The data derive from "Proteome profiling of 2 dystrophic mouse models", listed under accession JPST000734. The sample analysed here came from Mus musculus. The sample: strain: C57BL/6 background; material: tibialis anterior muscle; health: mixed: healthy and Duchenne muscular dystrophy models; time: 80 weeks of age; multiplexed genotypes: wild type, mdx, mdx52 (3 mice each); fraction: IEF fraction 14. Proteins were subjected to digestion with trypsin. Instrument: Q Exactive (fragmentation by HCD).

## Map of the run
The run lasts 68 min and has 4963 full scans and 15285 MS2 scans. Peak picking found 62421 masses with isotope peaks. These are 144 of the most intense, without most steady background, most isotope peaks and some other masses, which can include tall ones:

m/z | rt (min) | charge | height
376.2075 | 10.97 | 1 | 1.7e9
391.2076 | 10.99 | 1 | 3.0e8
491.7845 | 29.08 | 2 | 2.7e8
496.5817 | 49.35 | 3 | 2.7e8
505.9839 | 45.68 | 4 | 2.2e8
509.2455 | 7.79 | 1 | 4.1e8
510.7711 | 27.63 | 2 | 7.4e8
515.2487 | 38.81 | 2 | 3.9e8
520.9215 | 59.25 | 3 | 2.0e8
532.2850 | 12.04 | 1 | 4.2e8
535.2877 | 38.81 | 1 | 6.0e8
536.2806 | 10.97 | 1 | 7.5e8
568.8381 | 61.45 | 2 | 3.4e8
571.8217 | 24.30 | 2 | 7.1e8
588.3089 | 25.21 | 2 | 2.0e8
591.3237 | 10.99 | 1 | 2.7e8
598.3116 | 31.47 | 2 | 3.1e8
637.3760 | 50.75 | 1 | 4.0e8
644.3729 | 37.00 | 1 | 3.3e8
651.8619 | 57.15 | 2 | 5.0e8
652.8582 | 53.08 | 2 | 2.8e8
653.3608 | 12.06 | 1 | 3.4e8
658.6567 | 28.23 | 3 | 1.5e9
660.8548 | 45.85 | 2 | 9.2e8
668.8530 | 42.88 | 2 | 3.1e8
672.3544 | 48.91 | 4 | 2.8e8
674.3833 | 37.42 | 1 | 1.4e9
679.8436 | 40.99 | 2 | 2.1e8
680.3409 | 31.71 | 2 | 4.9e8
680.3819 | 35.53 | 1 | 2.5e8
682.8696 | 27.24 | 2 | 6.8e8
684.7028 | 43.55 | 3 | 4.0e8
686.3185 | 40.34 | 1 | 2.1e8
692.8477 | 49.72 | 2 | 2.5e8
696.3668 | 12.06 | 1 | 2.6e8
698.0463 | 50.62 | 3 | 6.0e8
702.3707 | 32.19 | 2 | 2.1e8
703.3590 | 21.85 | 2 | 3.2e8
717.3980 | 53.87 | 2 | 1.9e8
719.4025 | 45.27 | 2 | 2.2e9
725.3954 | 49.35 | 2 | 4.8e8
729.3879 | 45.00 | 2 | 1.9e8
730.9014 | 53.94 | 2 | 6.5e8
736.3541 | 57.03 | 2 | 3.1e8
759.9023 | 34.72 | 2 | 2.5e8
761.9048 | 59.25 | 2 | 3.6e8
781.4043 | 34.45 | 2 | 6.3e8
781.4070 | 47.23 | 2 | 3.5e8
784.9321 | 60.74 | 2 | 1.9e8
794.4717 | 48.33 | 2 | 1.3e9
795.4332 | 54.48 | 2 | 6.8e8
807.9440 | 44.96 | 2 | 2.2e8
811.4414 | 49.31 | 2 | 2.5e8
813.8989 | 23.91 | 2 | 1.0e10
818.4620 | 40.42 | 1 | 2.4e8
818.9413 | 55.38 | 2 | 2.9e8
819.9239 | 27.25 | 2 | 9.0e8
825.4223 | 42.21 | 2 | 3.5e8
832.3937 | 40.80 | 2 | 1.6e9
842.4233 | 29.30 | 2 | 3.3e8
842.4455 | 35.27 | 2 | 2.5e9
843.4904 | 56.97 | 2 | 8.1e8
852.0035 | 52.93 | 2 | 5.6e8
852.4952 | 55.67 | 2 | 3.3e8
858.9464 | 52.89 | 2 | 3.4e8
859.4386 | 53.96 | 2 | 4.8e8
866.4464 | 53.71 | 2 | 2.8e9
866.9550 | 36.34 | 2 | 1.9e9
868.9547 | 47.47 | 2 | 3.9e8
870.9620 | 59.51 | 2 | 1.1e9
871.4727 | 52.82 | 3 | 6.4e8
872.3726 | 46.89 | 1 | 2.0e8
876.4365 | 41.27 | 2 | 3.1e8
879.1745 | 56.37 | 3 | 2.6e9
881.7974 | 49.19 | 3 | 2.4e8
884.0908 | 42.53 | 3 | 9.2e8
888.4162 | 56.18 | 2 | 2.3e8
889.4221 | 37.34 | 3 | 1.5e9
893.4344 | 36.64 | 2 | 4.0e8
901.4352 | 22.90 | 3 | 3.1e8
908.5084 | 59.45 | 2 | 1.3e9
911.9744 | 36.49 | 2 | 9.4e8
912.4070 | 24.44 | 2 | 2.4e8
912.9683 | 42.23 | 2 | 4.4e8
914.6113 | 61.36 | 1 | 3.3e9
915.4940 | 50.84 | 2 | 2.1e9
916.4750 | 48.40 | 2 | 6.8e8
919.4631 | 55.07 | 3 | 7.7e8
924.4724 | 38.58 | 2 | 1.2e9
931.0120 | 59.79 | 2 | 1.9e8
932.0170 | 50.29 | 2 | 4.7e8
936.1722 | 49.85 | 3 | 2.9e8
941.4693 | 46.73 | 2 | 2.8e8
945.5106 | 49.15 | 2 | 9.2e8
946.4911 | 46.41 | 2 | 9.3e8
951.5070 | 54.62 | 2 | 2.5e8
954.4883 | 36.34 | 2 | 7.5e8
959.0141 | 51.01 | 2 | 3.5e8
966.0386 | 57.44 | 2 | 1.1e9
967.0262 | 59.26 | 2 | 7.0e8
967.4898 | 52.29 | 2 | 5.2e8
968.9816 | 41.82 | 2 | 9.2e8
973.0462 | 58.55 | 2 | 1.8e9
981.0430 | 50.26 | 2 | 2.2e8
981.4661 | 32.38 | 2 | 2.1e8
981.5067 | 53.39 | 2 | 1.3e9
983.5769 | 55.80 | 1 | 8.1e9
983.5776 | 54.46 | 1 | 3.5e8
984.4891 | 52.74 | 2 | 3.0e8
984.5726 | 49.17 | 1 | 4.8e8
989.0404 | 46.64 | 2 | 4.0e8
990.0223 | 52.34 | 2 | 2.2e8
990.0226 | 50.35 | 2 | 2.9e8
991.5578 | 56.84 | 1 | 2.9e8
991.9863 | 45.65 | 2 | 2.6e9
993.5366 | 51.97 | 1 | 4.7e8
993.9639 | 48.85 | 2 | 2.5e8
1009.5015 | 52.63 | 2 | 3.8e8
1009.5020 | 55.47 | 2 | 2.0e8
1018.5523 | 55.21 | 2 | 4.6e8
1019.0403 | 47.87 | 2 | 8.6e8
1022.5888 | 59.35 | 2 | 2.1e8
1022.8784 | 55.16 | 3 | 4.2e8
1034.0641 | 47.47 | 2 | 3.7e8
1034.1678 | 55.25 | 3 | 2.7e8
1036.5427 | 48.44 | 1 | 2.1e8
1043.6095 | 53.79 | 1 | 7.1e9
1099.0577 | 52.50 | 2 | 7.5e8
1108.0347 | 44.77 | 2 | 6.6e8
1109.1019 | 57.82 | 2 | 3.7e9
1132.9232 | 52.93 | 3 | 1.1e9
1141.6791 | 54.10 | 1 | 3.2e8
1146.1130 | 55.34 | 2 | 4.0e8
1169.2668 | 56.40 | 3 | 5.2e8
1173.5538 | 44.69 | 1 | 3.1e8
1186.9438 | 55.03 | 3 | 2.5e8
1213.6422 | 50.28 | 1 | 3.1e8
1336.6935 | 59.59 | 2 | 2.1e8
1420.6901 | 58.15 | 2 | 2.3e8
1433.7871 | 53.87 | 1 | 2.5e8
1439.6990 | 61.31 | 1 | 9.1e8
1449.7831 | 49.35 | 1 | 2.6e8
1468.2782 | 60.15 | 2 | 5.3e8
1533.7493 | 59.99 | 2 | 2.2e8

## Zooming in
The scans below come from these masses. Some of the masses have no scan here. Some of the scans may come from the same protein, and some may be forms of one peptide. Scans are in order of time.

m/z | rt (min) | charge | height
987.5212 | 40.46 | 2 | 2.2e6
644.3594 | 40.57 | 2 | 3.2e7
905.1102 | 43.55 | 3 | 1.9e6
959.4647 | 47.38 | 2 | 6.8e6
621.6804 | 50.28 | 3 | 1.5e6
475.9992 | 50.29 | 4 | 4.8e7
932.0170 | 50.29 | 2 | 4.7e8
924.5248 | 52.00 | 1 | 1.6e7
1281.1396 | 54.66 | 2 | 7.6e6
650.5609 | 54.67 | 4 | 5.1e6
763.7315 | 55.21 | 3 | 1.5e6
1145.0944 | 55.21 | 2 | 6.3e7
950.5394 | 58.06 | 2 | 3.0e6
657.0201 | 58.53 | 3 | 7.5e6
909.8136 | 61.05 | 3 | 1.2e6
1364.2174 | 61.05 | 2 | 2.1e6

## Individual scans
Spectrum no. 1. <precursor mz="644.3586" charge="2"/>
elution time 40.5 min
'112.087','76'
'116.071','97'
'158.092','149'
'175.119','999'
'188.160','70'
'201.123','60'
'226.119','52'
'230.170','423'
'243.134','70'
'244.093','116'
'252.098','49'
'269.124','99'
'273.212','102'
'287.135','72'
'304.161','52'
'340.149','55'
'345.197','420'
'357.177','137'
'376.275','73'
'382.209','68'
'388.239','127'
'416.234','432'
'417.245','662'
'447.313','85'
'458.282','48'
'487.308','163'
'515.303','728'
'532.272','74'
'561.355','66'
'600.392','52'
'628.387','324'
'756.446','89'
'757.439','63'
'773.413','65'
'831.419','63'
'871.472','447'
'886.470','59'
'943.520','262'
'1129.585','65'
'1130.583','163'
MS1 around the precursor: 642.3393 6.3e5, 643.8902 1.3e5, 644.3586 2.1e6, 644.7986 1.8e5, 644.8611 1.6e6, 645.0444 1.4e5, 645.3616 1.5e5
Best match: [TMT6plex]-DAVIQDLER
Chance of being right: 99%
Source protein: Palladin (Palld, Q9ET54)
Interpreted peaks:
175.12,y1
515.30,b3
417.25,y3
871.47,b6
416.23,b2
230.17,intact tag
345.20,b1
628.39,b4
943.52,y8
487.31,a3
158.09,y1-NH3
357.18,int IQD
388.24,a2
244.09,int QD
756.45,b5
112.09,imm R-NH3
532.27,y4
287.14,y2-NH3
243.13,int LE
773.41,y6
600.39,a4
304.16,y2

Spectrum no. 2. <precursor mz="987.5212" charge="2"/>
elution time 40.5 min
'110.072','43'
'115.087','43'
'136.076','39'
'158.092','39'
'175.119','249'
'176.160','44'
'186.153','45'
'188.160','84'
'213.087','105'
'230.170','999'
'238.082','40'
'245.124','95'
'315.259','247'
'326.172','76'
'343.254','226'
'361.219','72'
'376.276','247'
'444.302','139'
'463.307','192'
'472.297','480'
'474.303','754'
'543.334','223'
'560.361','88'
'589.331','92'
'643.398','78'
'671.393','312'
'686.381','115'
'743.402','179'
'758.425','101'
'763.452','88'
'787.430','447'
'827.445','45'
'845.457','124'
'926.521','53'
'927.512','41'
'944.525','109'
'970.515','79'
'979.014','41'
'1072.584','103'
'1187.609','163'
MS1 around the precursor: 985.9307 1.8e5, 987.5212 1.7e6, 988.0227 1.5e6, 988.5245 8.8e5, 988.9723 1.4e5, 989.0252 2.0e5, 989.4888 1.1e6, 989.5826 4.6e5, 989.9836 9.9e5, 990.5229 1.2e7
Best match: [TMT6plex]-LEAQSSVQDTPDIVSR
Chance of being right: 99%
Source protein: Phosphofurin acidic cluster sorting protein 2 (Pacs2, Q3V3Q7)
Interpreted peaks:
230.17,intact tag
474.30,y4
472.30,b2
787.43,y7
671.39,b4
175.12,y1
315.26,a1
343.25,b1
543.33,b3
1187.61,b9
444.30,a2
845.46,b6
686.38,y6
944.53,b7
213.09,int PD
1072.58,b8
758.43,b5
245.12,y2-NH3
589.33,y5
643.40,a4
326.17,int PDI
361.22,y3
926.52,b7-H2O
827.45,b6-H2O
979.01,precursor-NH3(2+)
158.09,y1-NH3

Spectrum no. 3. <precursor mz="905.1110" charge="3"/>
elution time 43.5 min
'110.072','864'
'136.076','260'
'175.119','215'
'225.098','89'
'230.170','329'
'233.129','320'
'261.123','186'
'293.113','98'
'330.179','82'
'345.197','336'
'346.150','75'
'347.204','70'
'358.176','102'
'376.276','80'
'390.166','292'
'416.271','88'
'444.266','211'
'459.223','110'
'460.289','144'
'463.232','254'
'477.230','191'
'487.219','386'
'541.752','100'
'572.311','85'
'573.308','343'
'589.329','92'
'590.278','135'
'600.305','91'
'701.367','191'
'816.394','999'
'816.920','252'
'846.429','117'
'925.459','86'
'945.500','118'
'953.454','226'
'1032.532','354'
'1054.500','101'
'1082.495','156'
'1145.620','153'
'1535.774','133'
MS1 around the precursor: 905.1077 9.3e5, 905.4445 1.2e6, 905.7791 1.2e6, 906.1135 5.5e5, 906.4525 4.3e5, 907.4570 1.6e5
Best match: [TMT6plex]-DVEQDHEPPYEISVQEEITAR
Chance of being right: 99%
Source protein: 4'-phosphopantetheine phosphatase (Pank4, Q80YV4)
Interpreted peaks:
816.39,b5
110.07,imm H
487.22,int EPPY
1032.53,y9
573.31,b3
345.20,b1
230.17,intact tag
233.13,int PY-CO
390.17,int PYE
136.08,imm Y
953.45,b6
175.12,y1
444.27,b2
701.37,b4
477.23,b6(2+)
261.12,int PY
1082.50,b7
1145.62,y10
460.29,y4
590.28,b8(2+)
945.50,y8
846.43,y7
358.18,int PPY
1054.50,a7
541.75,b7(2+)
293.11,int YE
589.33,y5
600.31,int PPYEI
416.27,a2
925.46,a6
330.18,y3-NH3
347.20,y3

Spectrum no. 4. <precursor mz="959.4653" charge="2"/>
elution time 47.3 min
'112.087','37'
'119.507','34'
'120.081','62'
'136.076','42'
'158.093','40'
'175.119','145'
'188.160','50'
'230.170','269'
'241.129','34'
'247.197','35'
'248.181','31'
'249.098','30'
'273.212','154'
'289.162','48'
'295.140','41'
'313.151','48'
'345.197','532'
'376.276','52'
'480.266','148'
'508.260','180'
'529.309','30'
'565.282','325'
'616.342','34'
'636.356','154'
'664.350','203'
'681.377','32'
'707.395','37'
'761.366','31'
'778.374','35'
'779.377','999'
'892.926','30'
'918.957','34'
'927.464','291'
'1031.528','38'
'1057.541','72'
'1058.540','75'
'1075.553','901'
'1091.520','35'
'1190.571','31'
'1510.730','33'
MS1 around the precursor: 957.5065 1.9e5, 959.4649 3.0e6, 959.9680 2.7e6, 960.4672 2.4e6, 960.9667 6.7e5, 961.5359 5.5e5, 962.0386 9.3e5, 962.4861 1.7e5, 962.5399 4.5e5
Best match: [TMT6plex]-DYGVDPSQFSGTLM[Oxidation]R
Chance of being right: 99%
Source protein: Protein phosphatase PTC7 homolog (Pptc7, Q6NVE9)
Interpreted peaks:
779.38,b5
1075.55,y10-CH4SO
345.20,b1
565.28,b3
927.46,precursor-CH4SO(2+)
230.17,intact tag
664.35,b4
508.26,b2
636.36,a4
480.27,a2
175.12,y1
120.08,imm F
313.15,int PSQ
136.08,imm Y
295.14,int PSQ-H2O
158.09,y1-NH3
112.09,imm R-NH3
1091.52,b8
616.34,y6-CH4SO
761.37,b5-H2O
529.31,y5-CH4SO

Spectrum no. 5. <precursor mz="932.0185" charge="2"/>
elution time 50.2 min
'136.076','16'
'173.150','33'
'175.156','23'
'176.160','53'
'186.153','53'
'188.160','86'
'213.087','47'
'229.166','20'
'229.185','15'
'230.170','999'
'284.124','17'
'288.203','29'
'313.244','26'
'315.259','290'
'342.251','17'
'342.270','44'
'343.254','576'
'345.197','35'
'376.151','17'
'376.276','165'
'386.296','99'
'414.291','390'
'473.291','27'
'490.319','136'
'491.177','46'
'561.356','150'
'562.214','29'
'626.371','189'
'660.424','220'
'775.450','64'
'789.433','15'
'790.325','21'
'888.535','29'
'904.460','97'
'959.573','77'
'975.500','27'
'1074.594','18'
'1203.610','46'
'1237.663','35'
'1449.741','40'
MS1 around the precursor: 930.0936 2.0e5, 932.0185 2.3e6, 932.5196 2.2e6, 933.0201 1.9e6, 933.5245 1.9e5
Best match: [TMT6plex]-LAPDYDALDVANK[TMT6plex]
Chance of being right: 99%
Source protein: Large ribosomal subunit protein uL23 (Rpl23a, P62751)
Interpreted peaks:
230.17,intact tag
343.25,b1
414.29,b2
315.26,a1
660.42,y4
626.37,b4
376.28,y1
561.36,y3
490.32,y2
386.30,a2
904.46,b6
959.57,y7
775.45,y5
213.09,int PD
491.18,int PDYD
1203.61,b9
1449.74,y11
1237.66,y9
562.21,int PDYDA
888.54,y6
975.50,b7
473.29,y2-NH3
1074.59,y8
376.15,int PDY
284.12,int APD
136.08,imm Y
789.43,b5

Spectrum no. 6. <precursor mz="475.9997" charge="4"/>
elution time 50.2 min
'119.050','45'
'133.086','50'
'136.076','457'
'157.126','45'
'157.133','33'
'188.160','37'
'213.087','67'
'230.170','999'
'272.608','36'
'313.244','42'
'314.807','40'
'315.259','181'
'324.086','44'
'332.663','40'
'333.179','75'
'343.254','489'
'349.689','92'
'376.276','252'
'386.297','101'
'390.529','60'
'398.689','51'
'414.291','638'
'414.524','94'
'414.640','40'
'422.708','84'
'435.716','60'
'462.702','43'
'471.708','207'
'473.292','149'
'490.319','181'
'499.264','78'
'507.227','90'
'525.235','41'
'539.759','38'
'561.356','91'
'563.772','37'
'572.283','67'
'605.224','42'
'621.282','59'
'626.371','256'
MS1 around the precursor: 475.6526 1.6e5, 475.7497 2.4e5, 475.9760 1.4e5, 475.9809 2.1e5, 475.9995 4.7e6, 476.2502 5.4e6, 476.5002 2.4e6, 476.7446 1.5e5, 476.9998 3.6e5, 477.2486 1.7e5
Best match: no confident match

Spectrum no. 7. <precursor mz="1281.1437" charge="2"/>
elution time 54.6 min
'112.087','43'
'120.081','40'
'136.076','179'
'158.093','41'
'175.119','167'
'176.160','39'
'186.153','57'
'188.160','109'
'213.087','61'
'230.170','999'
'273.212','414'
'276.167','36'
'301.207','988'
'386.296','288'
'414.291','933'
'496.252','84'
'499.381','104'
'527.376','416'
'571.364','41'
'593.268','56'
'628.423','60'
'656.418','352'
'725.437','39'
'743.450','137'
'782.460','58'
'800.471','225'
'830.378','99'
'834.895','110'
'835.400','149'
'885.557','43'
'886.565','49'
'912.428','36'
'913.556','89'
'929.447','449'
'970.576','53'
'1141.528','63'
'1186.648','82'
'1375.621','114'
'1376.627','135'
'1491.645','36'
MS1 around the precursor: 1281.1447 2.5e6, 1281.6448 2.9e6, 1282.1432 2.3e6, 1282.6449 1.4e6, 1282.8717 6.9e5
Best match: [TMT6plex]-ALIESGLGTDFSPDVGYNGYTR
Chance of being right: 99%
Source protein: Presequence protease, mitochondrial (Pitrm1, Q8K411)
Interpreted peaks:
230.17,intact tag
301.21,b1
414.29,b2
929.45,y8
527.38,b3
273.21,a1
656.42,b4
386.30,a2
800.47,b6
136.08,imm Y
175.12,y1
743.45,b5
1376.63,y12 isotope
1375.62,y12
499.38,a3
830.38,y7
913.56,b7
496.25,y4
1186.65,b10
1141.53,y10
213.09,int PD
628.42,a4
782.46,b6-H2O
593.27,y5-NH3
970.58,b8
886.57,a7 isotope
885.56,a7
112.09,imm R-NH3
158.09,y1-NH3
120.08,imm F
725.44,b5-H2O
912.43,y8-NH3
276.17,y2

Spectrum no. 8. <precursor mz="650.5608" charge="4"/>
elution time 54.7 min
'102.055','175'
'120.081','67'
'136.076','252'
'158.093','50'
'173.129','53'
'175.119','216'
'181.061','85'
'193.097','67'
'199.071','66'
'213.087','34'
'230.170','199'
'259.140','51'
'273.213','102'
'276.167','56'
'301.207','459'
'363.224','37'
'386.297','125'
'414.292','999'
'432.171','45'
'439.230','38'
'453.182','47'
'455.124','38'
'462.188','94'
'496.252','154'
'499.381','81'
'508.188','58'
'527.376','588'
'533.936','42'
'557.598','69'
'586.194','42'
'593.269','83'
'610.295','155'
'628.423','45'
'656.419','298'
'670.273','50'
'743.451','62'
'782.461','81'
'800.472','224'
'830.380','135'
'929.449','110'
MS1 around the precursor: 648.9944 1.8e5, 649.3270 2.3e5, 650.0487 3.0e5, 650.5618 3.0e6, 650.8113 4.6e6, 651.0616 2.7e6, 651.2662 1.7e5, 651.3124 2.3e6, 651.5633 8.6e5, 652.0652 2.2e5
Relative to scan 7, this peptide measures about 37.94 Da heavier. The peaks in common include that scan's b4, b5, b6, y1, y2, y4, y7 and y8.
Best match: [TMT6plex]-ALIESGLGTDFSPDVGYNGYTR + a calcium ion in place of two protons (+37.947 Da) (site open)
Chance of being right: 90%
Source protein: Presequence protease, mitochondrial (Pitrm1, Q8K411)
Interpreted peaks:
414.29,b2
527.38,b3
301.21,b1
656.42,b4
136.08,imm Y
800.47,b6
175.12,y1
230.17,intact tag
102.06,imm E
610.30,y5
496.25,y4
830.38,y7
386.30,a2
929.45,y8
273.21,a1
593.27,y5-NH3
499.38,a3
782.46,b6-H2O
120.08,imm F
743.45,b5
276.17,y2
259.14,y2-NH3
158.09,y1-NH3
628.42,a4
439.23,y3

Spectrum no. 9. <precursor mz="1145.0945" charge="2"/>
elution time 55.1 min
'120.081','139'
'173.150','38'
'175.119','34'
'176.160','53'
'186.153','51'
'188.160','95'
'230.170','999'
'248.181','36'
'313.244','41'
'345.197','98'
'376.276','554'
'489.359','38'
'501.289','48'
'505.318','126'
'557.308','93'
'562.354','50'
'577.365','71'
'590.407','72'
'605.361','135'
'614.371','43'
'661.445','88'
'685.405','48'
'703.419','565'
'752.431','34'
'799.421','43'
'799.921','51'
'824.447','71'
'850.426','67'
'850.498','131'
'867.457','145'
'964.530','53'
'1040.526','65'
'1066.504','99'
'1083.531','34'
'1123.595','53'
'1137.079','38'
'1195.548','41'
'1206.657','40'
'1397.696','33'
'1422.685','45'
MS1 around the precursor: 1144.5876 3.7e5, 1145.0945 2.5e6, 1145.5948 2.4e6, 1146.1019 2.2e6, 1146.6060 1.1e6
Best match: [TMT6plex]-FK[Succinyl]FDTDELNFPTEK[TMT6plex]
Chance of being right: 90%
Source protein: Sodium/potassium-transporting ATPase subunit alpha-2 (Atp1a2, Q6PIE5)
Interpreted peaks:
230.17,intact tag
703.42,y4
376.28,y1
867.46,b4
120.08,imm F
605.36,b2
850.50,y5
505.32,y2
1066.50,b6-NH3
577.37,a2
850.43,b4-NH3
964.53,y6
685.41,y4-H2O
1422.69,b9-NH3
1195.55,b7-NH3
1206.66,y8
752.43,b3
1083.53,b6

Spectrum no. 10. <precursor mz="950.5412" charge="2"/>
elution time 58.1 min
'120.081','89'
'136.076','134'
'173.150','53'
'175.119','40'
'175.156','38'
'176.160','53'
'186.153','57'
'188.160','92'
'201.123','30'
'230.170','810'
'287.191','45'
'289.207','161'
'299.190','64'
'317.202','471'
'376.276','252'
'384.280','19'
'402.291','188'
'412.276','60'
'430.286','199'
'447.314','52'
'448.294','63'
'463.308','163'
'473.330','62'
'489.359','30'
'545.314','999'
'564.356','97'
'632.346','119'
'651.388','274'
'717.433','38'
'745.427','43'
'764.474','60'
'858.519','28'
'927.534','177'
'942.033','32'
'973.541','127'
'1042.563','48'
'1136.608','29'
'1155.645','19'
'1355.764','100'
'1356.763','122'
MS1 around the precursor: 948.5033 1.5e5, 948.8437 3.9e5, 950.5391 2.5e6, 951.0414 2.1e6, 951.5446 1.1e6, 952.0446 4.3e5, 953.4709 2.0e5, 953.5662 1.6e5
Best match: [TMT6plex]-SIN[Deamidated]SILDYISTSK[TMT6plex]
Chance of being right: 99%
Source protein: COP9 signalosome complex subunit 2 (Cops2, P61202)
Interpreted peaks:
545.31,b3
230.17,intact tag
317.20,b1
651.39,y4
376.28,y1
430.29,b2
402.29,a2
927.53,y6
463.31,y2
289.21,a1
136.08,imm Y
973.54,b7
1356.76,y10 isotope
632.35,b4
1355.76,y10
564.36,y3
412.28,b2-H2O
764.47,y5
1042.56,y7
745.43,b5
717.43,a5
942.03,precursor-NH3(2+)
201.12,int SI
1136.61,b8
858.52,b6
1155.65,y8

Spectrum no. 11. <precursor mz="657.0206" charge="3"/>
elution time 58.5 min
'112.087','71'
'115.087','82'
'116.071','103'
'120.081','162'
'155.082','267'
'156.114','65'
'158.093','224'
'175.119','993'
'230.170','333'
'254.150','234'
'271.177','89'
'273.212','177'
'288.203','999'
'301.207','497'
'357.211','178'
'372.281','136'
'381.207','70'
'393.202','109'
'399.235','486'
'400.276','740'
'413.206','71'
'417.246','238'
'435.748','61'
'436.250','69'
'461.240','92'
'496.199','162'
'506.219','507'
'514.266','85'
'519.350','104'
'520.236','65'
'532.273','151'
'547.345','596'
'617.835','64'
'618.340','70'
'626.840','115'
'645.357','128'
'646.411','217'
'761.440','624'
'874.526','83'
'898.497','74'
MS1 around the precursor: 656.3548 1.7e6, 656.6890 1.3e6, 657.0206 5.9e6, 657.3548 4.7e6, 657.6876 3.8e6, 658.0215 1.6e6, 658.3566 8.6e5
Best match: no confident match

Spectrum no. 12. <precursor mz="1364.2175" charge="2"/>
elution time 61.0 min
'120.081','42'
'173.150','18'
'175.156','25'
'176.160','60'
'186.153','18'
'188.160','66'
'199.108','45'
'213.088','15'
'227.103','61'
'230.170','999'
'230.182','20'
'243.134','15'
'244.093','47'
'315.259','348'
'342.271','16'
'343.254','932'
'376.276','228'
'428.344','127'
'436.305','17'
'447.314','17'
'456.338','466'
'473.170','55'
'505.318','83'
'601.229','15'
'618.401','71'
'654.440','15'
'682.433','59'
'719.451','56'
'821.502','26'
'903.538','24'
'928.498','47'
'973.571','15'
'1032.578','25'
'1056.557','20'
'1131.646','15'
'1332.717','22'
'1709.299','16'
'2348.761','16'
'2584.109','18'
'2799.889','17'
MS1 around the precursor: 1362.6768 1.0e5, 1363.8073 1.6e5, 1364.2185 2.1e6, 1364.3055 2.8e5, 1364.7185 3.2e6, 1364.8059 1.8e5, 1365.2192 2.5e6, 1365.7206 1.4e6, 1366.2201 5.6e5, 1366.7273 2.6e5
Best match: [TMT6plex]-LIPEMDQVFTEVEM[Oxidation]TTLEK[TMT6plex]
Chance of being right: 99%
Source protein: Hypoxia up-regulated protein 1 (Hyou1, Q9JKR6)
Interpreted peaks:
230.17,intact tag
343.25,b1
456.34,b2
315.26,a1
376.28,y1
428.34,a2
505.32,y2
618.40,y3
227.10,int PE
682.43,b4
719.45,y4
473.17,int PEMD
928.50,b6
244.09,int DQ
199.11,int PE-CO
120.08,imm F
1032.58,y7-CH4SO
903.54,y6-CH4SO
1056.56,b7
243.13,int LE
654.44,a4
601.23,int PEMDQ
1131.65,y8-CH4SO

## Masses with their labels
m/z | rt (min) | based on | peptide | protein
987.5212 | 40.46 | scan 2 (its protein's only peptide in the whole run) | [TMT6plex]-LEAQSSVQDTPDIVSR | Pacs2 (rests on one peptide)
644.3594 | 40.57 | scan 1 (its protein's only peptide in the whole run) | [TMT6plex]-DAVIQDLER | Palld (rests on one peptide)
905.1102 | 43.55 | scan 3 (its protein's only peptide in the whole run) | [TMT6plex]-DVEQDHEPPYEISVQEEITAR | Pank4 (rests on one peptide)
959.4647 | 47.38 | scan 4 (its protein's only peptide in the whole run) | [TMT6plex]-DYGVDPSQFSGTLM[Oxidation]R | Pptc7 (rests on one peptide)
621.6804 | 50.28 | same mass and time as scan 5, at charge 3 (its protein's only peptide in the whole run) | [TMT6plex]-LAPDYDALDVANK[TMT6plex] | Rpl23a (rests on one peptide)
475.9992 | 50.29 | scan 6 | unknown | -
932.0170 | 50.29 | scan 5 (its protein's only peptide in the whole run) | [TMT6plex]-LAPDYDALDVANK[TMT6plex] | Rpl23a (rests on one peptide)
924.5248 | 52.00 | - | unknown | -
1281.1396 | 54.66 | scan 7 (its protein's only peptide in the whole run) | [TMT6plex]-ALIESGLGTDFSPDVGYNGYTR | Pitrm1 (rests on one peptide)
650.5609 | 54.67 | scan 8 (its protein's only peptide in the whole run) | [TMT6plex]-ALIESGLGTDFSPDVGYNGYTR with a calcium ion in place of two protons (+37.947 Da) (unlocalised) | Pitrm1 (rests on one peptide)
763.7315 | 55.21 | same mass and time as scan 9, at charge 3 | [TMT6plex]-FK[Succinyl]FDTDELNFPTEK[TMT6plex] | Atp1a2
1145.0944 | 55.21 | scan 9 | [TMT6plex]-FK[Succinyl]FDTDELNFPTEK[TMT6plex] | Atp1a2
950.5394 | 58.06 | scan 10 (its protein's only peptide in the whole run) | [TMT6plex]-SIN[Deamidated]SILDYISTSK[TMT6plex] | Cops2 (rests on one peptide)
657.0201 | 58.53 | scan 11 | unknown | -
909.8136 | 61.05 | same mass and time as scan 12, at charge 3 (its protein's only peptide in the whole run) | [TMT6plex]-LIPEMDQVFTEVEM[Oxidation]TTLEK[TMT6plex] | Hyou1 (rests on one peptide)
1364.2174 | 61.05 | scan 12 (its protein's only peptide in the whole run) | [TMT6plex]-LIPEMDQVFTEVEM[Oxidation]TTLEK[TMT6plex] | Hyou1 (rests on one peptide)